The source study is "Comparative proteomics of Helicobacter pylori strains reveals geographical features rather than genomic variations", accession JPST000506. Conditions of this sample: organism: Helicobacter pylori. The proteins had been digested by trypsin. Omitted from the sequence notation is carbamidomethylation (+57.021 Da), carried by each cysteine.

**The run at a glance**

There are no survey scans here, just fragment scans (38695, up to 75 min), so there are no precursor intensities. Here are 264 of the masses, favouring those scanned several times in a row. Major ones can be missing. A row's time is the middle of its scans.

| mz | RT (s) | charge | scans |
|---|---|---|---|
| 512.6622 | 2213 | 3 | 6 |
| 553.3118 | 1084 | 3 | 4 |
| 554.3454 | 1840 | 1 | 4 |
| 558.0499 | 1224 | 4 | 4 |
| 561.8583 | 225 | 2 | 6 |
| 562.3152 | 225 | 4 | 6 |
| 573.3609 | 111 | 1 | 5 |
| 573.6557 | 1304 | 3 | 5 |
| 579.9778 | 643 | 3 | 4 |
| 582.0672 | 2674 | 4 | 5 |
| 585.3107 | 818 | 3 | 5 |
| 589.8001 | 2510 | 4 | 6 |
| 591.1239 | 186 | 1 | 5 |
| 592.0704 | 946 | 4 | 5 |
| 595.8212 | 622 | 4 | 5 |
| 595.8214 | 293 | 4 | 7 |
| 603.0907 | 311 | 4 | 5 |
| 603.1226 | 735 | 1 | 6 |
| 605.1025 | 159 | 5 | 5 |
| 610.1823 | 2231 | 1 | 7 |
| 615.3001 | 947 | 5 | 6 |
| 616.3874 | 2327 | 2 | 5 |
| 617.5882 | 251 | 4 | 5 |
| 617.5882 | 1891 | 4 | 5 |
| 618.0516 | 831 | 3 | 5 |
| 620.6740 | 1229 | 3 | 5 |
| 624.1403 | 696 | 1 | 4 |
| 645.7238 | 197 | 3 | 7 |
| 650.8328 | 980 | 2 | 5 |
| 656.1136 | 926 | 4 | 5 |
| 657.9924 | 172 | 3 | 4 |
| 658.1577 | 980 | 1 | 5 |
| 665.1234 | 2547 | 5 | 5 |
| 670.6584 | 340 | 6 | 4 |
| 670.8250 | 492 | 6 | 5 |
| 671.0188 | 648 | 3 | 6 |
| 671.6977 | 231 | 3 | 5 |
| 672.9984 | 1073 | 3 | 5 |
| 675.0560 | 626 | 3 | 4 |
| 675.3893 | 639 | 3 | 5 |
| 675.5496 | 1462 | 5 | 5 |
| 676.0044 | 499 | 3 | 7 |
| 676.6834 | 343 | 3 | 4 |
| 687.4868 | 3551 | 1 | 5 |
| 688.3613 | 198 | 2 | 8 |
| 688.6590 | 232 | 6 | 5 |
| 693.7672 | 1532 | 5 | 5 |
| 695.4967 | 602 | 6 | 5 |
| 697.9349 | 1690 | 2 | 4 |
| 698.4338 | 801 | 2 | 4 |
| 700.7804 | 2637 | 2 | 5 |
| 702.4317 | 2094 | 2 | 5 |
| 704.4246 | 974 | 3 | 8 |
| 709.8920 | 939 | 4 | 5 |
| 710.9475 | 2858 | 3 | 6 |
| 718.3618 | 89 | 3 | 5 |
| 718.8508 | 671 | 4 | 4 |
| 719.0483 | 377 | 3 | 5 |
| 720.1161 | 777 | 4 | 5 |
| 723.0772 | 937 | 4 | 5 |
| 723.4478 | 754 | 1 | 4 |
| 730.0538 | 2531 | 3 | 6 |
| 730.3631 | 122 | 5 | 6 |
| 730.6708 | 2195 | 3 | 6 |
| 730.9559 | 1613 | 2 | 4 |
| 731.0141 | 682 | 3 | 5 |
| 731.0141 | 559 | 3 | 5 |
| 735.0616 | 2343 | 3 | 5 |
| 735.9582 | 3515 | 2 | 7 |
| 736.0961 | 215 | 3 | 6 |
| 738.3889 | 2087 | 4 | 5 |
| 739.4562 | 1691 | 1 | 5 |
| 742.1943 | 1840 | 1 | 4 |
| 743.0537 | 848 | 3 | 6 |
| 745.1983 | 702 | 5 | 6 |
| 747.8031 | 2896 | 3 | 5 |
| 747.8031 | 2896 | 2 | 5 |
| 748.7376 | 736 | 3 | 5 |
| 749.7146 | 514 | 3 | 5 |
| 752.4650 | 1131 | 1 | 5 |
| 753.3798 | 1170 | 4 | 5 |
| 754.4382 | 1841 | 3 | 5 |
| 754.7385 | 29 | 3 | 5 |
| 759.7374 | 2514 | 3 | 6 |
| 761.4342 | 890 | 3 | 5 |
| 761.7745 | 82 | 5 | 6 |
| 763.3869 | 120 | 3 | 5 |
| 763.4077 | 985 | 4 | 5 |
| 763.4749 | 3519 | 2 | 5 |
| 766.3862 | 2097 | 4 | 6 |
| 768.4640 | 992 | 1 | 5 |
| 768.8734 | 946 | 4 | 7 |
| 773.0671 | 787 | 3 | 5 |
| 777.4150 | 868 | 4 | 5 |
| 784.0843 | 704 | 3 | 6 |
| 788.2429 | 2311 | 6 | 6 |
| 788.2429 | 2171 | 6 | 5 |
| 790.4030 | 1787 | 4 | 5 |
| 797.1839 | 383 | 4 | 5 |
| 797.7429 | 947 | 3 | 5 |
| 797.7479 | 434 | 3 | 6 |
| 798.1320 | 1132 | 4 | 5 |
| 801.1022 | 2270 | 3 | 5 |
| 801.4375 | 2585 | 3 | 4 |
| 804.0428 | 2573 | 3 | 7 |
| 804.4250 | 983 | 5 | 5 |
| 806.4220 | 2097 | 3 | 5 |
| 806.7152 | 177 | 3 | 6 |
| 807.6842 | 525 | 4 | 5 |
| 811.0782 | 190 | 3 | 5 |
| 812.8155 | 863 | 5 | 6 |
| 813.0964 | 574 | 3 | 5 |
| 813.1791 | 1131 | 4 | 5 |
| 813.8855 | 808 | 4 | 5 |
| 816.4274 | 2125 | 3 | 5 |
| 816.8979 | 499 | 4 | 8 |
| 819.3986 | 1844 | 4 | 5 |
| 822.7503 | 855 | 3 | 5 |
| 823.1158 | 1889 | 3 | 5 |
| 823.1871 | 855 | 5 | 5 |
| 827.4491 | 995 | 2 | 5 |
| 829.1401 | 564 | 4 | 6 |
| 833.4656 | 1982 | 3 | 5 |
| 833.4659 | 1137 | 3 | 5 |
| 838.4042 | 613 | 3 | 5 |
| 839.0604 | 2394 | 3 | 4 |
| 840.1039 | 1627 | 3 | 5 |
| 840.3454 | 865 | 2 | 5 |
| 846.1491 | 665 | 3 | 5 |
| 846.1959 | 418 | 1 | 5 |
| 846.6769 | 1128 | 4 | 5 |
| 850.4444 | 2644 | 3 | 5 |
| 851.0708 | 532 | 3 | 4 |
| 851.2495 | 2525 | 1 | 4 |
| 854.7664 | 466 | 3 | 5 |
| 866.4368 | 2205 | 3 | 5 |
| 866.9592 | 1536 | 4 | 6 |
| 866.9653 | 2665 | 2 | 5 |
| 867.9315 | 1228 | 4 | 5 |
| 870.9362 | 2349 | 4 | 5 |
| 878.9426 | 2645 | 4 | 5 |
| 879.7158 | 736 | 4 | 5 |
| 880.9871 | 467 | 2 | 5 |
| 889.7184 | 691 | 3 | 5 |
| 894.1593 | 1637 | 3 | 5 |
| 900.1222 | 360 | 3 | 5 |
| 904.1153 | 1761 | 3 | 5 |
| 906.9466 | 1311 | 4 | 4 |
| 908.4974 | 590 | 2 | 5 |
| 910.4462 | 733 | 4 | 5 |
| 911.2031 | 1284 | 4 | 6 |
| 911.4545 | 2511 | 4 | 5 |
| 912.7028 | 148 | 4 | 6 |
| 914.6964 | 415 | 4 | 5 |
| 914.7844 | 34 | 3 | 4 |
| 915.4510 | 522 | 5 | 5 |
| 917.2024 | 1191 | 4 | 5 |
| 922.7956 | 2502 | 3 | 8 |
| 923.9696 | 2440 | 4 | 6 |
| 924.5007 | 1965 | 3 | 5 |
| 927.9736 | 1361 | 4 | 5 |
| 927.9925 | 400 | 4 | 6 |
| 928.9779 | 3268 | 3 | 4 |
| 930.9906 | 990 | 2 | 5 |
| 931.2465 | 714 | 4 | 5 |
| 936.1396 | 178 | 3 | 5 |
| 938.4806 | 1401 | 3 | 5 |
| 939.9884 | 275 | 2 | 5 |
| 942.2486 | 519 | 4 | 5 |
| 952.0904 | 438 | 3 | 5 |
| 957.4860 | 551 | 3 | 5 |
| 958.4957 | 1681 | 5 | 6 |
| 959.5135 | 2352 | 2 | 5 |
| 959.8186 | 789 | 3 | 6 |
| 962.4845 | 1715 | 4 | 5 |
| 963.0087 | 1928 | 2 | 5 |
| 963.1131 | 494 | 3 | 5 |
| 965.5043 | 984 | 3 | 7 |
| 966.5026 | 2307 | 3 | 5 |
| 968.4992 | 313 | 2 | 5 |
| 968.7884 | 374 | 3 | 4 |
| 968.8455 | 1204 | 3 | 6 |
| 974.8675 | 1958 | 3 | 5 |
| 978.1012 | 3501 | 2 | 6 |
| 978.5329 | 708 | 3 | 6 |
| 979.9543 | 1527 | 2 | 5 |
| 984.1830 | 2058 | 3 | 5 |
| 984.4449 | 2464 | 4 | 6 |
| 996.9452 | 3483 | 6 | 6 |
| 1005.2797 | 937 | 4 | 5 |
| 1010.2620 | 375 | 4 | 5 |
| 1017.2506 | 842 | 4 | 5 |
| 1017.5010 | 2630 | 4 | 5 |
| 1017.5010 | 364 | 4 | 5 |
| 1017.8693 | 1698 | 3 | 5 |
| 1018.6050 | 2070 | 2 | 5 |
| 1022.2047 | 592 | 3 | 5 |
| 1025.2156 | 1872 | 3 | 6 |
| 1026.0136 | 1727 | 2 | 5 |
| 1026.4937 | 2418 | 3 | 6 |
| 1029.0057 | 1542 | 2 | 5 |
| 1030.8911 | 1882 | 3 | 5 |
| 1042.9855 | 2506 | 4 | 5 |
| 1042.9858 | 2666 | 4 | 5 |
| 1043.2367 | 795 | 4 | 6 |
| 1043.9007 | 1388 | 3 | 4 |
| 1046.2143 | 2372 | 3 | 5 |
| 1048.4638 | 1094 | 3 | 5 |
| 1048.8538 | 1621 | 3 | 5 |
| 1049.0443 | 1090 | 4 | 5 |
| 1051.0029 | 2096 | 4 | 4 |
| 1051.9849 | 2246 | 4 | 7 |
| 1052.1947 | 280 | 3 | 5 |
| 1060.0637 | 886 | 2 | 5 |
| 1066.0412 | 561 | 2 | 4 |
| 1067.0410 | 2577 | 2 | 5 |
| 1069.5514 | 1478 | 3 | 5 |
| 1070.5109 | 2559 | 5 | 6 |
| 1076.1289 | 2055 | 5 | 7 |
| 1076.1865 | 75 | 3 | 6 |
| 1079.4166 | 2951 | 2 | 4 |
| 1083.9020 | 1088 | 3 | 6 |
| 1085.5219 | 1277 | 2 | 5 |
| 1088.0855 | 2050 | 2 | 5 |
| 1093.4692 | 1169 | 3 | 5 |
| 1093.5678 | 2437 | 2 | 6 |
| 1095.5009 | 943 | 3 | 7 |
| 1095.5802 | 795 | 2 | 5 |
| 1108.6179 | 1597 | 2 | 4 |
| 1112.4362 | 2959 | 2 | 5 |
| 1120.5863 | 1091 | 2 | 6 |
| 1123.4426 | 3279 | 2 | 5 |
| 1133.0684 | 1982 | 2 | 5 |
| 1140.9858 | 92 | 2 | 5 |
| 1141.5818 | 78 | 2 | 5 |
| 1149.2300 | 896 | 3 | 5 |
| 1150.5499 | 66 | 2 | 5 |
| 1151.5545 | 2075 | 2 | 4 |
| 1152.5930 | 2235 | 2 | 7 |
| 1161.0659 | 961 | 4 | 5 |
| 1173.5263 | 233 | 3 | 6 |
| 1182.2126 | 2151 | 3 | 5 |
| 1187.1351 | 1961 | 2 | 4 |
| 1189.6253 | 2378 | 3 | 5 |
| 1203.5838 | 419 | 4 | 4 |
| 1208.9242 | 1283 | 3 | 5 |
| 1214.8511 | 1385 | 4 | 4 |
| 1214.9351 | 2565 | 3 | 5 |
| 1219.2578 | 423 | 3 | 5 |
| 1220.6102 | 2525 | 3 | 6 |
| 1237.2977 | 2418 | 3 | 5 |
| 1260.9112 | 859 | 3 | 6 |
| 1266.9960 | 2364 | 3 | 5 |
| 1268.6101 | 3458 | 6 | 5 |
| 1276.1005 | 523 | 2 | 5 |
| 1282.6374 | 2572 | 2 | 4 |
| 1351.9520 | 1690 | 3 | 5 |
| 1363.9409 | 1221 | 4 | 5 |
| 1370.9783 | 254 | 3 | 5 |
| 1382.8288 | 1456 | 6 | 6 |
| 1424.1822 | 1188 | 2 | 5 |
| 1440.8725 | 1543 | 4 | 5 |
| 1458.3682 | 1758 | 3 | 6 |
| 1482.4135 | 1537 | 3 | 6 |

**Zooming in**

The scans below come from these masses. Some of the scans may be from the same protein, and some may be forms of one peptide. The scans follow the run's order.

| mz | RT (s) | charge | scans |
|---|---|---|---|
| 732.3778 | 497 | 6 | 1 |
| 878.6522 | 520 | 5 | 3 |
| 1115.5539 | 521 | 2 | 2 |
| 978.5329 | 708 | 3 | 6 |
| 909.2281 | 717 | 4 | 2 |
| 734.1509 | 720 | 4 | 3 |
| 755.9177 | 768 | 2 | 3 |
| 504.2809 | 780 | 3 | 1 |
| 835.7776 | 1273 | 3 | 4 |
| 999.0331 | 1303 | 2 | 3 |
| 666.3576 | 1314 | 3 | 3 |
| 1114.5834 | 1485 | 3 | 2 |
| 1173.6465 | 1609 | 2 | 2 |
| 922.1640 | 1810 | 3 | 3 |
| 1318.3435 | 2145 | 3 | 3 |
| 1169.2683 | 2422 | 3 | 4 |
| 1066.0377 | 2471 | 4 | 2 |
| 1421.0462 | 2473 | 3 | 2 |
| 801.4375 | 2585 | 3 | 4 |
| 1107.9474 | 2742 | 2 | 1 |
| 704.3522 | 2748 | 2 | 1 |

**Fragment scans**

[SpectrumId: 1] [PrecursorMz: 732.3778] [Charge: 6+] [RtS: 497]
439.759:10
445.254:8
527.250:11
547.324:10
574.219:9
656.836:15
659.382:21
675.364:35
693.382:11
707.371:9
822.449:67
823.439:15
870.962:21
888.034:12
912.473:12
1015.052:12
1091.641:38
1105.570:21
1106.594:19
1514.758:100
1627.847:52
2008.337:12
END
Peaks accounted for: 675.364 y6+ | 445.254 y8++ | 1105.570 y10+ | 659.382 b6+ | 822.449 b7+
Ranked matches: {"KVGIFNYITQFVNIHQEEEDENALKNPLSETLEGLTQK": "60%"}
Protein: a variant or close relative of L-glutamate gamma-semialdehyde dehydrogenase (F7218_02085, A0A7K1NZN3), if the peptide is right

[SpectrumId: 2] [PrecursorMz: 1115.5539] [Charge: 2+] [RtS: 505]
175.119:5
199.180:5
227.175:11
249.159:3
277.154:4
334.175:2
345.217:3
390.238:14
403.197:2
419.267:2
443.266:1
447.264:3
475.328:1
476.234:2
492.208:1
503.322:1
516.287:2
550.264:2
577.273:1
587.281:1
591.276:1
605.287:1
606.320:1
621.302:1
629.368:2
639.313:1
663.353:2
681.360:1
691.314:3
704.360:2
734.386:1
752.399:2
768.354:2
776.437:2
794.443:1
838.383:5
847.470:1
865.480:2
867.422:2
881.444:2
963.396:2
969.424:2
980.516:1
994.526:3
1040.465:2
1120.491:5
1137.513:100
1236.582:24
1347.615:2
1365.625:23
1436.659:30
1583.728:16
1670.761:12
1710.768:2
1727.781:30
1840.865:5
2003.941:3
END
Peaks accounted for: 175.119 y1+ | 577.273 y4+ | 691.314 y5+ | 838.383 y6+ | 969.424 y7+ | 1040.465 y8+ | 1137.513 y9+ | 1236.582 y10+ | 1365.625 y11+ | 1436.659 y12+ | 1583.728 y13+ | 1670.761 y14+ | 1727.781 y15+ | 1840.865 y16+ | 2003.941 y17+ | 227.175 b2+ | 390.238 b3+ | 503.322 b4+ | 794.443 b7+ | 865.480 b8+ | 994.526 b9+ | 1120.491 y9-NH3+ | 1347.615 y11-H2O+ | 1710.768 y15-NH3+ | 629.368 b6-H2O+ | 776.437 b7-H2O+ | 847.470 b8-H2O+ | 199.180 a2+ | 475.328 a4+ | 249.159 int. IY-CO | 277.154 int. IY | 334.175 int. YLG
Ranked matches: {"IIYLGSFAEVPAMFNTWDR": "99%"}
Protein: ABC transporter substrate-binding protein (HG562_07875, A0AAE7TS00)

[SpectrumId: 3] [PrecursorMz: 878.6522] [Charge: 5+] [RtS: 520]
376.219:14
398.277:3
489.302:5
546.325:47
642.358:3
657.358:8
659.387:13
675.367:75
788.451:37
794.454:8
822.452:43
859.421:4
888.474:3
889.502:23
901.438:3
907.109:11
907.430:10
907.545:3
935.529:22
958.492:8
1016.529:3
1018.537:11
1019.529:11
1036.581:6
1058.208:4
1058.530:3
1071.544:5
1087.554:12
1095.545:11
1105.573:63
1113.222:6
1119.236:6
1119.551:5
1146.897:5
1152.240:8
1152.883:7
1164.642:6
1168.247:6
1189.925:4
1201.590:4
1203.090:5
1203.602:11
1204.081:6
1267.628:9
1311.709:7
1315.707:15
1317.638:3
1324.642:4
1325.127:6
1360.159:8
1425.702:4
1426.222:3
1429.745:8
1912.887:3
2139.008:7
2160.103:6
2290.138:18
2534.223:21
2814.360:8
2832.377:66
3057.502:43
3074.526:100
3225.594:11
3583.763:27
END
Peaks accounted for: 376.219 y3+ | 489.302 y4+ | 546.325 y5+ | 675.367 y6+ | 788.451 y7+ | 889.502 y8+ | 1018.537 y9+ | 1105.573 y10+ | 1315.707 y12+ | 1429.745 y13+ | 3225.594 y28+ | 1152.240 y30+++ | 1189.925 y31+++ | 398.277 b4+ | 659.387 b6+ | 822.452 b7+ | 935.529 b8+ | 1036.581 b9+ | 1164.642 b10+ | 1311.709 b11+ | 1016.529 b17++ | 2290.138 b19+ | 1203.090 b20++ | 2534.223 b21+ | 1267.628 b21++ | 1324.642 b22++ | 1360.159 b23++ | 907.109 b23+++ | 2832.377 b24+ | 3074.526 b26+ | 1095.545 b28+++ | 657.358 y6-H2O+ | 1087.554 y10-H2O+ | 642.358 b6-NH3+ | 2814.360 b24-H2O+ | 3057.502 b26-NH3+ | 3583.763 b31-H2O+ | 794.454 a7+ | 907.545 a8+ | 1203.602 b20++ isotope
Ranked matches: {"KVGIFNYITQFVNIHQEEEDENALKNPLSETLEGLTQK": "99%"}
Protein: a variant or close relative of L-glutamate gamma-semialdehyde dehydrogenase (F7218_02085, A0A7K1NZN3)

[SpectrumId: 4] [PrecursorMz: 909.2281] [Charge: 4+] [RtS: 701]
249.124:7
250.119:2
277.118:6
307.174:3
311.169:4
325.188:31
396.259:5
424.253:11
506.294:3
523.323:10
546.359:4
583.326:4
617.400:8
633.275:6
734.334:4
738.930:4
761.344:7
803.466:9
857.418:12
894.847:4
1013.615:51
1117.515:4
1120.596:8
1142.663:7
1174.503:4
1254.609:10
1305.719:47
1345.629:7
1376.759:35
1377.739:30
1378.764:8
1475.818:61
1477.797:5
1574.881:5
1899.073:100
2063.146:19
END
Peaks accounted for: 546.359 y5+ | 617.400 y6+ | 803.466 y7+ | 1013.615 y9+ | 1142.663 y10+ | 1305.719 y11+ | 1376.759 y12+ | 1475.818 y13+ | 1574.881 y14+ | 1899.073 y17+ | 277.118 b2+ | 761.344 b6+ | 1117.515 b9+ | 1345.629 b11+ | 249.124 a2+ | 325.188 int. PNL | 424.253 int. PNLV | 523.323 int. PNLVV
Ranked matches: {"EFLNEQLENIDLNYPNLVVAYEPIWAIGTKK": "90%"}
Protein: Triosephosphate isomerase (tpiA, A0ABD7CBL9)

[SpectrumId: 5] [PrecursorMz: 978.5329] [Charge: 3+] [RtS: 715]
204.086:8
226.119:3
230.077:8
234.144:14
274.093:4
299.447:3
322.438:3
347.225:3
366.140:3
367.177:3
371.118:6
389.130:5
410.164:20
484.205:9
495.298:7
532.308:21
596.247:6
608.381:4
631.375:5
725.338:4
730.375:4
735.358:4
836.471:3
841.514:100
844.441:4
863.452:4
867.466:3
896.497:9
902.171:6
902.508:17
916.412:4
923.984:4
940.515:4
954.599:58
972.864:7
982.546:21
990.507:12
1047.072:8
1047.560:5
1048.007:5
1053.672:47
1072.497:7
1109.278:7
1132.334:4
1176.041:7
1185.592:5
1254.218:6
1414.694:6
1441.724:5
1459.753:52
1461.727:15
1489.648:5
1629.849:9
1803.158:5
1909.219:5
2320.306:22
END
Peaks accounted for: 234.144 y2+ | 347.225 y3+ | 532.308 y6+ | 631.375 y7+ | 841.514 y9+ | 954.599 y10+ | 1053.672 y11+ | 2320.306 y22+ | 902.171 y25+++ | 230.077 b2+ | 990.507 b17++ | 410.164 b4-H2O+ | 596.247 b5-H2O+ | 972.864 p-NH3+++ | 902.508 y25+++ isotope
Ranked matches: {"DNPTWLDKISGFYTNKVLPLVGGAISK": "90%"}
Protein: Demethylmenaquinone methyltransferase (menG, O26017)

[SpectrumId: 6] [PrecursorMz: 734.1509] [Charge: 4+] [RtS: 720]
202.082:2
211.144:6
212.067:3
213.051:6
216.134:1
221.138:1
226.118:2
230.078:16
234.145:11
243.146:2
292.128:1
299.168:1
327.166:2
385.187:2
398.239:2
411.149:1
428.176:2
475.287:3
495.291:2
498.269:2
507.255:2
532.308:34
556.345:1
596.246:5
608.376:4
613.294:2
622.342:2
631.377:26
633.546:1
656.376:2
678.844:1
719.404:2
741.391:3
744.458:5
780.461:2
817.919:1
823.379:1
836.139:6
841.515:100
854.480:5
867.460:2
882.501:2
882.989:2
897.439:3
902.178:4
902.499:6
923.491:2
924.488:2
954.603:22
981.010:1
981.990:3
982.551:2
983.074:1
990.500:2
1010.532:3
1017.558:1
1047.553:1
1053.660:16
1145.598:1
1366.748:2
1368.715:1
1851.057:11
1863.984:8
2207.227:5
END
Same neutral mass as scan 5, at another charge and at about the same time. Recurring here: scan 5's b17++, y2+, y6+, y7+, y9+, y10+, y11+ and y25+++.
Peaks accounted for: 234.145 y2+ | 475.287 y5+ | 532.308 y6+ | 631.377 y7+ | 744.458 y8+ | 841.515 y9+ | 954.603 y10+ | 1053.660 y11+ | 780.461 y15++ | 882.501 y17++ | 1851.057 y18+ | 982.551 y19++ | 2207.227 y21+ | 836.139 y23+++ | 902.178 y25+++ | 230.078 b2+ | 428.176 b4+ | 990.500 b17++ | 216.134 y2-H2O+ | 212.067 b2-H2O+ | 213.051 b2-NH3+ | 411.149 b4-NH3+ | 596.246 b5-H2O+ | 678.844 b12-H2O++ | 981.990 b17-NH3++ | 202.082 a2+ | 211.144 int. LP | 243.146 int. NK | 292.128 int. SGF | 385.187 int. PTW | 495.291 int. PLVGGA | 498.269 int. PTWL | 507.255 int. YTNK | 613.294 int. PTWLD | 741.391 int. PTWLDK
Ranked matches: {"DNPTWLDKISGFYTNKVLPLVGGAISK": "99%"}
Protein: Demethylmenaquinone methyltransferase (menG, O26017)

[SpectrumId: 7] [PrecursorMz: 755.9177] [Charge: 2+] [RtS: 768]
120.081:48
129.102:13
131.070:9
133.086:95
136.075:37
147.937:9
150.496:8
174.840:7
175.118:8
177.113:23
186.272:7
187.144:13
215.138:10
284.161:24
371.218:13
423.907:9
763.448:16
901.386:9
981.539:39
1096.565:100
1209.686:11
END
Peaks accounted for: 175.118 y1+ | 763.448 y6+ | 981.539 y8+ | 1096.565 y9+ | 1209.686 y10+ | 284.161 b3-H2O+ | 187.144 int. TI-CO | 215.138 int. TI | 120.081 imm(F)
Ranked matches: {"ISTIDAFFQSILR": "90%"}
Protein: DNA 3'-5' helicase (AA973_06545, A0A1A9H9X7)

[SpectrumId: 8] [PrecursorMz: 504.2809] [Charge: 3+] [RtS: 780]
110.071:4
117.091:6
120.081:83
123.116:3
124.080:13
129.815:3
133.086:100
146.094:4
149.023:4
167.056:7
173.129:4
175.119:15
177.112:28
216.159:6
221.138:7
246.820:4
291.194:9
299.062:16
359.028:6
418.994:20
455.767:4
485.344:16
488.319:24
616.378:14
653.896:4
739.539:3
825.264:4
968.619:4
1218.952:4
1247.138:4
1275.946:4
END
Peaks accounted for: 175.119 y1+ | 488.319 y4+ | 616.378 y5+ | 455.767 y7++ | 173.129 a2+ | 120.081 imm(F)
Ranked matches: {"ISTIDAFFQSILR": "90%"}
Protein: DNA 3'-5' helicase (AA973_06545, A0A1A9H9X7)

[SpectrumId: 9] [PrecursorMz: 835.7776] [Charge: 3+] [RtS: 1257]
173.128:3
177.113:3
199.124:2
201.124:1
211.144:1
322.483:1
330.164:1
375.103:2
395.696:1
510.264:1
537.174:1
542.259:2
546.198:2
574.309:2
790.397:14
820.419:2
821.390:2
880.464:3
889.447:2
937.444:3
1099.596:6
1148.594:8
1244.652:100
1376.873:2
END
Peaks accounted for: 790.397 y7+ | 395.696 y7++ | 574.309 y10++ | 1244.652 y11+ | 201.124 b2+ | 820.419 b7+ | 1148.594 b10+ | 889.447 b8-H2O+ | 173.128 a2+ | 211.144 int. IP
Ranked matches: {"SLFETLESQIIPPLFPTETSQK": "90%"}
Protein: RNA polymerase sigma-54 factor (rpoN, Q9ZLC8)

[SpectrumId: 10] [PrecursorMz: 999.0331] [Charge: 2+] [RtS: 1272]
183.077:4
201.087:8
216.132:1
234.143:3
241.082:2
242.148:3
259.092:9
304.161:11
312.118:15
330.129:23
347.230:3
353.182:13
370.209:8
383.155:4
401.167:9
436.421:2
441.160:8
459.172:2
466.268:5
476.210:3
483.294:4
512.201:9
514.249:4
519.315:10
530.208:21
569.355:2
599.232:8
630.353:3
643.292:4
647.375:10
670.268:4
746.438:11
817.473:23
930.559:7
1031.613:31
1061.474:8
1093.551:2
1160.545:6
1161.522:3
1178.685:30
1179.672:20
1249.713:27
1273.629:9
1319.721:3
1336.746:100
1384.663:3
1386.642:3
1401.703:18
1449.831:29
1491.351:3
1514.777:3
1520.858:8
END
Peaks accounted for: 304.161 y2+ | 476.210 y4+ | 1061.474 y9+ | 1160.545 y10+ | 1273.629 y11+ | 1514.777 y13+ | 242.148 b2+ | 370.209 b3+ | 483.294 b4+ | 1384.663 y12-NH3+ | 353.182 b3-NH3+ | 466.268 b4-NH3+
Ranked matches: {"QLQLIQLVEVLEDGDER": "99%"}
Protein: Transcription termination/antitermination protein NusA (nusA, A0AB74KLM4)

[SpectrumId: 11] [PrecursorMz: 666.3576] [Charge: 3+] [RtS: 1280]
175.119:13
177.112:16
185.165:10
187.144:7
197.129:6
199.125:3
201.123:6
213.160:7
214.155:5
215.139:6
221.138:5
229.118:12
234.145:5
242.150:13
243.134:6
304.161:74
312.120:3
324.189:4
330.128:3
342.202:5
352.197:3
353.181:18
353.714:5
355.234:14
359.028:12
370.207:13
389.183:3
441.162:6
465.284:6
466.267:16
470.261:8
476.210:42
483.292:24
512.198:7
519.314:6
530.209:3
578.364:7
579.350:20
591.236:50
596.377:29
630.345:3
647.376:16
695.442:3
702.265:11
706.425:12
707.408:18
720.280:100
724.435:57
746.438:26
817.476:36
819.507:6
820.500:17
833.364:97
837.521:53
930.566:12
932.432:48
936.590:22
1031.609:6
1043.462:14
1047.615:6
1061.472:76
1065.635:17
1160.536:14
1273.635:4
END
Same neutral mass as scan 10, in a different charge state and at about the same time. The peaks in common include that scan's b2+, b3+, b4+, y2+, y4+, y9+, y10+ and y11+.
Peaks accounted for: 175.119 y1+ | 304.161 y2+ | 476.210 y4+ | 591.236 y5+ | 720.280 y6+ | 833.364 y7+ | 932.432 y8+ | 1061.472 y9+ | 1160.536 y10+ | 1273.635 y11+ | 242.150 b2+ | 370.207 b3+ | 483.292 b4+ | 596.377 b5+ | 724.435 b6+ | 837.521 b7+ | 936.590 b8+ | 1065.635 b9+ | 702.265 y6-H2O+ | 1043.462 y9-H2O+ | 352.197 b3-H2O+ | 353.181 b3-NH3+ | 465.284 b4-H2O+ | 466.267 b4-NH3+ | 578.364 b5-H2O+ | 579.350 b5-NH3+ | 706.425 b6-H2O+ | 707.408 b6-NH3+ | 819.507 b7-H2O+ | 820.500 b7-NH3+ | 1047.615 b9-H2O+ | 214.155 a2+ | 185.165 int. LV-CO | 201.123 int. VE-CO | 213.160 int. LV | 215.139 int. LE-CO | 229.118 int. VE | 243.134 int. LE | 324.189 int. LVE-H2O | 342.202 int. LVE | 355.234 int. LQL | 470.261 int. QLVE
Ranked matches: {"QLQLIQLVEVLEDGDER": "99%"}
Protein: Transcription termination/antitermination protein NusA (nusA, A0AB74KLM4)

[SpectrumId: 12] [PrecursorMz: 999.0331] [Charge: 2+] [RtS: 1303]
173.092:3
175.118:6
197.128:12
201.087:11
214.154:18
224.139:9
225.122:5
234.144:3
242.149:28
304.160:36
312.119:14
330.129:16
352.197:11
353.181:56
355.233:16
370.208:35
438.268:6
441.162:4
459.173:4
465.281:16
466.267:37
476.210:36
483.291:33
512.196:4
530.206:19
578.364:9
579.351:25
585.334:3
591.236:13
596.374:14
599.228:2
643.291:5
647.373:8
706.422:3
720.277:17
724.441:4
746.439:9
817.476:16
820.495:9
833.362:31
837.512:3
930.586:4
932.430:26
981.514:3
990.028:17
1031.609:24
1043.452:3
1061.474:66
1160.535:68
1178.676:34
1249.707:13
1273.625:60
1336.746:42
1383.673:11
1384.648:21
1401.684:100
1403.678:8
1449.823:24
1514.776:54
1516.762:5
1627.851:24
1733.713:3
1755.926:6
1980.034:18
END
The same precursor as scan 10. Recurring here: scan 10's b3+, b4+, y2+, y4+, y9+, y10+, y11+ and y13+.
Peaks accounted for: 175.118 y1+ | 304.160 y2+ | 476.210 y4+ | 591.236 y5+ | 720.277 y6+ | 833.362 y7+ | 932.430 y8+ | 1061.474 y9+ | 1160.535 y10+ | 1273.625 y11+ | 1401.684 y12+ | 1514.776 y13+ | 1627.851 y14+ | 242.149 b2+ | 370.208 b3+ | 483.291 b4+ | 596.374 b5+ | 724.441 b6+ | 837.512 b7+ | 1043.452 y9-H2O+ | 1383.673 y12-H2O+ | 1384.648 y12-NH3+ | 224.139 b2-H2O+ | 225.122 b2-NH3+ | 352.197 b3-H2O+ | 353.181 b3-NH3+ | 465.281 b4-H2O+ | 466.267 b4-NH3+ | 578.364 b5-H2O+ | 579.351 b5-NH3+ | 706.422 b6-H2O+ | 820.495 b7-NH3+ | 214.154 a2+ | 990.028 p-H2O++ | 355.233 int. LQL
Ranked matches: {"QLQLIQLVEVLEDGDER": "99%"}
Protein: Transcription termination/antitermination protein NusA (nusA, A0AB74KLM4)

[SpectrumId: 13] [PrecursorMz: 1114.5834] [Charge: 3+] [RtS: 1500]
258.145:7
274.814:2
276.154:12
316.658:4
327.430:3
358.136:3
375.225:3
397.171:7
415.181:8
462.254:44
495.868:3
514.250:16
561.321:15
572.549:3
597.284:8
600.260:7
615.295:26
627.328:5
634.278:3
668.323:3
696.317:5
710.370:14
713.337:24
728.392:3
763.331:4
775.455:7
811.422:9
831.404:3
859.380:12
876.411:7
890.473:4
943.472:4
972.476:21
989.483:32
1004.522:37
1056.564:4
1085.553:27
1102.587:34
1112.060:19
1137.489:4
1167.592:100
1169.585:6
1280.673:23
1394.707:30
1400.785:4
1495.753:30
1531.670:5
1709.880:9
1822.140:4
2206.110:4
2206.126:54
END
Peaks accounted for: 276.154 y2+ | 375.225 y3+ | 462.254 y4+ | 600.260 b5+ | 713.337 b6+ | 876.411 b7+ | 989.483 b8+ | 1102.587 b9+ | 258.145 y2-H2O+ | 696.317 b6-NH3+ | 859.380 b7-NH3+ | 972.476 b8-NH3+ | 1085.553 b9-NH3+ | 358.136 int. NEN | 415.181 int. PTSE | 514.250 int. PTSEV | 615.295 int. PTSEVT
Ranked matches: {"IENENLYLIPTSEVTLTNLYNDTIISVEK selected as M+3": "85%"}
Protein: a variant or close relative of Serine--tRNA ligase (serS, P56458)

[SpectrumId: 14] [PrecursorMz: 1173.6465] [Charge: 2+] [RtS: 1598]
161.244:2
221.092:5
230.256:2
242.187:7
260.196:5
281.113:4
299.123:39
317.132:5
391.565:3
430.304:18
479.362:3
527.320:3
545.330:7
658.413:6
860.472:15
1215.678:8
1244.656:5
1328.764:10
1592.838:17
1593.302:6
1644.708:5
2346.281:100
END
Peaks accounted for: 260.196 y2+ | 430.304 y4+ | 860.472 y8+ | 1215.678 y11+ | 1328.764 y12+ | 242.187 b2+ | 2346.281 p+
Ranked matches: {"IKEEYQNLLELIDDLSGILK": "90%"}
Protein: a variant or close relative of DNA gyrase subunit A (gyrA, A0A6S6PD79)

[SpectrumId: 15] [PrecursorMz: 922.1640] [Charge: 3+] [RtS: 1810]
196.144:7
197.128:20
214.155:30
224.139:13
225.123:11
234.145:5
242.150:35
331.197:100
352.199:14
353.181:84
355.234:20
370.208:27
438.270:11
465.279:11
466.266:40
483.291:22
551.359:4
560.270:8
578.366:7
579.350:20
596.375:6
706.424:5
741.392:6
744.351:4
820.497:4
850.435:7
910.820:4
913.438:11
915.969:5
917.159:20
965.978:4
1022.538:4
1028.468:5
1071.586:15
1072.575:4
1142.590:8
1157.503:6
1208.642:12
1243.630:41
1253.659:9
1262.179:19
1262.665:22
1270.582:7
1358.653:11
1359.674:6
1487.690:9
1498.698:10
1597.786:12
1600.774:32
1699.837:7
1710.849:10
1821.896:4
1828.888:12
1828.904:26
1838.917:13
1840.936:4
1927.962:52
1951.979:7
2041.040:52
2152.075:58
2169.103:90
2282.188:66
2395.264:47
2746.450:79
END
Relative to scan 10, the neutral mass is about 767.42 Da heavier. Recurring here: that scan's b2+, b3+ and b4+. Moved by the same mass: that scan's y2+ to 1071.586 (y9+ here), y4+ to 1243.630 (y11+ here), y9+ to 1828.888 (y16+ here), y10+ to 1927.962 (y17+ here), y11+ to 2041.040 (y18+ here).
Peaks accounted for: 234.145 y2+ | 331.197 y3+ | 560.270 y5+ | 1071.586 y9+ | 1243.630 y11+ | 1358.653 y12+ | 1487.690 y13+ | 744.351 y13++ | 1600.774 y14+ | 1699.837 y15+ | 850.435 y15++ | 1828.888 y16+ | 1927.962 y17+ | 2041.040 y18+ | 2169.103 y19+ | 2282.188 y20+ | 2395.264 y21+ | 1262.179 y22++ | 242.150 b2+ | 370.208 b3+ | 483.291 b4+ | 596.375 b5+ | 2152.075 y19-NH3+ | 1253.659 y22-NH3++ | 224.139 b2-H2O+ | 225.123 b2-NH3+ | 352.199 b3-H2O+ | 353.181 b3-NH3+ | 465.279 b4-H2O+ | 466.266 b4-NH3+ | 578.366 b5-H2O+ | 579.350 b5-NH3+ | 706.424 b6-H2O+ | 820.497 b7-NH3+ | 1208.642 b21-H2O++ | 214.155 a2+ | 355.234 int. LQL
Ranked matches: {"QLQLIQLVEVLEDGDERLINDPSK": "99%"}
Protein: Transcription termination/antitermination protein NusA (nusA, A0AB74KLM4)

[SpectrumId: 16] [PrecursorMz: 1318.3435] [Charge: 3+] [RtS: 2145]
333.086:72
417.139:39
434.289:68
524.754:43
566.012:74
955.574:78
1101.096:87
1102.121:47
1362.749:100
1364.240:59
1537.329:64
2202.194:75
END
Peaks accounted for: 955.574 y9+ | 1101.096 y21++ | 1362.749 y26++ | 333.086 b3+
Ranked matches: {"GCDYATDVLSFPLEAIPHTPLGSVVINMPLAQTNALK": "60%"}
Protein: Endoribonuclease YbeY (ybeY, A0A6I4CDG7), if the peptide is right

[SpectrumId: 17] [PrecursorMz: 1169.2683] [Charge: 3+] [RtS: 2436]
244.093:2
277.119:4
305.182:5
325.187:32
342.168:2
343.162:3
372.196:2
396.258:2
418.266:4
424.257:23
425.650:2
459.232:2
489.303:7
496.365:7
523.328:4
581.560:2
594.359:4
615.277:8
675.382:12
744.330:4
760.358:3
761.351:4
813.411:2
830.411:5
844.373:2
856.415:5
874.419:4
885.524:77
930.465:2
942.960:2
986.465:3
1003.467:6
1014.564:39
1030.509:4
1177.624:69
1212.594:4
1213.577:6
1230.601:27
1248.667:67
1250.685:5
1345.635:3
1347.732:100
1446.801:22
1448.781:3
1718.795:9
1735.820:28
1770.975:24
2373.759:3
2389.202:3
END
Against scan 4, the neutral mass is about 128.10 Da lighter. Shared peaks include scan 4's b2+, b6+ and b11+. Shifted by that mass: that scan's y5+ to 418.266 (y4+ here), y6+ to 489.303 (y5+ here), y7+ to 675.382 (y6+ here), y9+ to 885.524 (y8+ here), y10+ to 1014.564 (y9+ here).
Peaks accounted for: 305.182 y3+ | 418.266 y4+ | 489.303 y5+ | 675.382 y6+ | 885.524 y8+ | 1014.564 y9+ | 1177.624 y10+ | 1248.667 y11+ | 1347.732 y12+ | 1446.801 y13+ | 1770.975 y16+ | 277.119 b2+ | 761.351 b6+ | 1003.467 b8+ | 1230.601 b10+ | 1345.635 b11+ | 1735.820 b14+ | 372.196 b3-H2O+ | 615.277 b5-H2O+ | 744.330 b6-NH3+ | 856.415 b7-H2O+ | 1212.594 b10-H2O+ | 1213.577 b10-NH3+ | 1718.795 b14-NH3+ | 244.093 int. NE | 325.187 int. PNL | 343.162 int. NID | 424.257 int. PNLV | 523.328 int. PNLVV | 594.359 int. PNLVVA
Ranked matches: {"EFLNEQLENIDLNYPNLVVAYEPIWAIGTK": "99%"}
Protein: Triosephosphate isomerase (tpiA, A0ABD7CBL9)

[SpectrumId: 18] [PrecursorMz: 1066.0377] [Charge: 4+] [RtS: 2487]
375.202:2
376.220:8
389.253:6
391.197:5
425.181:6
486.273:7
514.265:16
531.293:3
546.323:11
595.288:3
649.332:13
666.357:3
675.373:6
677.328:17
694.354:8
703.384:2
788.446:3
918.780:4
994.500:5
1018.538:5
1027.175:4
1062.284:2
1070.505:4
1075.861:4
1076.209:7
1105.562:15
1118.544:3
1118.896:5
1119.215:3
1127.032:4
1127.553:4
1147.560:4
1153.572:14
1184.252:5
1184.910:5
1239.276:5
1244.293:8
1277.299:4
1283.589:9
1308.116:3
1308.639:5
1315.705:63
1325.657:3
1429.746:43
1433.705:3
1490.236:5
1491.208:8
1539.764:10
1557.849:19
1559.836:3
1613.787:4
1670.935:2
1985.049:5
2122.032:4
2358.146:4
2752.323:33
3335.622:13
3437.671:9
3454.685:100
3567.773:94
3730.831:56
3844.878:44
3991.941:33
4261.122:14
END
Relative to scan 3, the neutral mass is about 128.10 Da lighter. Recurring here: that scan's y3+, y5+, y6+, y7+, y9+, y10+, y12+ and y13+. Moved by the same mass: scan 3's b6+ to 531.293 (b5+ here), b7+ to 694.354 (b6+ here).
Peaks accounted for: 376.220 y3+ | 546.323 y5+ | 675.373 y6+ | 788.446 y7+ | 1018.538 y9+ | 1105.562 y10+ | 1315.705 y12+ | 1429.746 y13+ | 1557.849 y14+ | 1670.935 y15+ | 1985.049 y18+ | 2358.146 y21+ | 1308.116 y23++ | 2752.323 y24+ | 1490.236 y26++ | 1539.764 y27++ | 1075.861 y28+++ | 1118.544 y29+++ | 3454.685 y30+ | 3567.773 y31+ | 3730.831 y32+ | 1244.293 y32+++ | 3844.878 y33+ | 3991.941 y34+ | 531.293 b5+ | 694.354 b6+ | 1239.276 b32+++ | 3335.622 y29-H2O+ | 3437.671 y30-NH3+ | 514.265 b5-NH3+ | 677.328 b6-NH3+ | 1613.787 b28-NH3++ | 666.357 a6+ | 4261.122 p+ | 375.202 int. IFN | 391.197 int. NYI | 425.181 int. FNY
Ranked matches: {"VGIFNYITQFVNIHQEEEDENALKNPLSETLEGLTQK": "99%"}
Protein: a variant or close relative of L-glutamate gamma-semialdehyde dehydrogenase (F7218_02085, A0A7K1NZN3)

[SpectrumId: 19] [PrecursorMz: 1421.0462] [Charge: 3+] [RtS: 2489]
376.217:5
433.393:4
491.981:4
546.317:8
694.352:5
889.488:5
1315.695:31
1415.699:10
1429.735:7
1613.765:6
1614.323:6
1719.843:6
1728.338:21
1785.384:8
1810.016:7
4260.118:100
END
The same neutral mass as scan 18, at another charge and at about the same time. The peaks in common include that scan's b6+, y3+, y5+, y12+ and y13+.
Peaks accounted for: 376.217 y3+ | 546.317 y5+ | 889.488 y8+ | 1315.695 y12+ | 1429.735 y13+ | 694.352 b6+ | 1613.765 b28-NH3++ | 1728.338 b30-H2O++
Ranked matches: {"VGIFNYITQFVNIHQEEEDENALKNPLSETLEGLTQK": "60%"}
Protein: a variant or close relative of L-glutamate gamma-semialdehyde dehydrogenase (F7218_02085, A0A7K1NZN3), if the peptide is right

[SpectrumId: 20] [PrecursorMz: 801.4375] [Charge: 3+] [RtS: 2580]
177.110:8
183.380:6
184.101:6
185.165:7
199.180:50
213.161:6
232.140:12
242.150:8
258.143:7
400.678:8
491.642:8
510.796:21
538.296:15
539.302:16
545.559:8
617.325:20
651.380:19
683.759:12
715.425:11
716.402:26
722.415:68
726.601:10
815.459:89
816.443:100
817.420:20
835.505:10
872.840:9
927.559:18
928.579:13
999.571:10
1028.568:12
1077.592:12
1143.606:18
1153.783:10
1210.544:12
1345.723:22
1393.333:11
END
Peaks accounted for: no ion series assigned
Ranked matches: unknown

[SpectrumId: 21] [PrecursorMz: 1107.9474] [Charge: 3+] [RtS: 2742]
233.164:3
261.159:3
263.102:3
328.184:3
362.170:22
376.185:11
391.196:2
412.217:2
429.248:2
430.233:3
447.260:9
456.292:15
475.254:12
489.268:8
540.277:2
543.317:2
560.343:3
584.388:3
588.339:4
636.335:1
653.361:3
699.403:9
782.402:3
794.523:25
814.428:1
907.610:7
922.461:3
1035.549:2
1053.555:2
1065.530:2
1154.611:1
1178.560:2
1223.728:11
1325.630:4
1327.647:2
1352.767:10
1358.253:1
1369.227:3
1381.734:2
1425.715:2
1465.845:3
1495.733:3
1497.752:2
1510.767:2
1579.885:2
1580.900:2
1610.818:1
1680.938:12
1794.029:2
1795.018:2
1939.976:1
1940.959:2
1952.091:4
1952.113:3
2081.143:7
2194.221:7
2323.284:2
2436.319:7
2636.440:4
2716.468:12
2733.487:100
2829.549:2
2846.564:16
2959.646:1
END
Peaks accounted for: 922.461 y8+ | 1035.549 y9+ | 263.102 b2+ | 376.185 b3+ | 489.268 b4+
Ranked matches: {"DFIIDAFQIKLARVMGANAVLLMLSTLDDK": "50%", "DFIIDAFQIKLARTMGANAVLLMLSVLDNK selected as M+1": "10%"}

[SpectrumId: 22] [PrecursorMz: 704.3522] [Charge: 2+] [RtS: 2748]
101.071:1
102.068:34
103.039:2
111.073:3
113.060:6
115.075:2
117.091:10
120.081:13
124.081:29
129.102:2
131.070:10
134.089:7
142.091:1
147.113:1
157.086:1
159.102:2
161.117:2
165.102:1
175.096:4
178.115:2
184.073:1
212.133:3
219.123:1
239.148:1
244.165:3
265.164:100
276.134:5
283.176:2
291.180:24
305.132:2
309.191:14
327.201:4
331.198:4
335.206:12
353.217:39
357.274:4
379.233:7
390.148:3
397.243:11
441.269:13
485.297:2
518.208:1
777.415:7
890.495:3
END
Peaks accounted for: 147.113 y1+ | 244.165 y2+ | 331.198 y3+ | 777.415 y7+ | 890.495 y8+ | 518.208 b4+ | 129.102 y1-H2O+ | 120.081 imm(F)
Ranked matches: {"CVFQ[Ammonia-loss]IFDAISPK": "30%"}
Protein: Beta-(1,3)-galactyltransferase (jhp0563, H6VYV0), if the peptide is right

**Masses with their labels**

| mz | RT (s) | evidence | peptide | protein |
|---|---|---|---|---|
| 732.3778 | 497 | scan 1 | KVGIFNYITQFVNIHQEEEDENALKNPLSETLEGLTQK (uncertain) | a variant or close relative of L-glutamate gamma-semialdehyde dehydrogenase (A0A7K1NZN3), if the peptide is right |
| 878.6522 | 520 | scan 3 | KVGIFNYITQFVNIHQEEEDENALKNPLSETLEGLTQK | a variant or close relative of L-glutamate gamma-semialdehyde dehydrogenase (A0A7K1NZN3) |
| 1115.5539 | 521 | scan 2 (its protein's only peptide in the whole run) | IIYLGSFAEVPAMFNTWDR | ABC transporter substrate-binding protein (A0AAE7TS00) (rests on one peptide) |
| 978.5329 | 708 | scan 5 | DNPTWLDKISGFYTNKVLPLVGGAISK | menG |
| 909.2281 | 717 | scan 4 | EFLNEQLENIDLNYPNLVVAYEPIWAIGTKK | tpiA |
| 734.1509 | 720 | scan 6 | DNPTWLDKISGFYTNKVLPLVGGAISK | menG |
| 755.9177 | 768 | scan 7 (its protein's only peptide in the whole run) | ISTIDAFFQSILR | DNA 3'-5' helicase (A0A1A9H9X7) (rests on one peptide) |
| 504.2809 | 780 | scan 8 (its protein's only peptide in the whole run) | ISTIDAFFQSILR | DNA 3'-5' helicase (A0A1A9H9X7) (rests on one peptide) |
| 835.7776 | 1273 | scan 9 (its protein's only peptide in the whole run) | SLFETLESQIIPPLFPTETSQK | rpoN (rests on one peptide) |
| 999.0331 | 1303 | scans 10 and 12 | QLQLIQLVEVLEDGDER | nusA |
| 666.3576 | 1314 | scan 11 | QLQLIQLVEVLEDGDER | nusA |
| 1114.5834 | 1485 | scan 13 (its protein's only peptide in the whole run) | IENENLYLIPTSEVTLTNLYNDTIISVEK selected as M+3 | a variant or close relative of serS (rests on one peptide) |
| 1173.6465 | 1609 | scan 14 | IKEEYQNLLELIDDLSGILK | a variant or close relative of gyrA |
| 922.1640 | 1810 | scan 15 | QLQLIQLVEVLEDGDERLINDPSK | nusA |
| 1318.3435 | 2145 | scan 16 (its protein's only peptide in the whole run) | GCDYATDVLSFPLEAIPHTPLGSVVINMPLAQTNALK (uncertain) | ybeY, if the peptide is right (rests on one peptide) |
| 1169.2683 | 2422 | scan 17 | EFLNEQLENIDLNYPNLVVAYEPIWAIGTK | tpiA |
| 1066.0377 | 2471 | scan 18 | VGIFNYITQFVNIHQEEEDENALKNPLSETLEGLTQK | a variant or close relative of L-glutamate gamma-semialdehyde dehydrogenase (A0A7K1NZN3) |
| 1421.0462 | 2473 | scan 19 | VGIFNYITQFVNIHQEEEDENALKNPLSETLEGLTQK (uncertain) | a variant or close relative of L-glutamate gamma-semialdehyde dehydrogenase (A0A7K1NZN3), if the peptide is right |
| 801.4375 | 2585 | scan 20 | unlabelled | - |
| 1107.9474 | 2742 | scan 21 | DFIIDAFQIKLARVMGANAVLLMLSTLDDK (uncertain) | - |
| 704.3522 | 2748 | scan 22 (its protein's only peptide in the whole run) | CVFQ[Ammonia-loss]IFDAISPK (only a guess) | Beta-(1,3)-galactyltransferase (H6VYV0), if the peptide is right (rests on one peptide) |

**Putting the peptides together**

- Scans 3 and 18: 2 peptides of L-glutamate gamma-semialdehyde dehydrogenase (F7218_02085, A0A7K1NZN3) or of its close relatives. Scans 1 and 19 may belong here too.
- Scans 4 and 17: 2 peptides of Triosephosphate isomerase (tpiA, A0ABD7CBL9). These scans cover residues 138-168 of its 234 residues.
- Scans 10, 11, 12 and 15: 2 peptides of Transcription termination/antitermination protein NusA (nusA, A0AB74KLM4). These scans cover residues 52-75 of its 395 residues.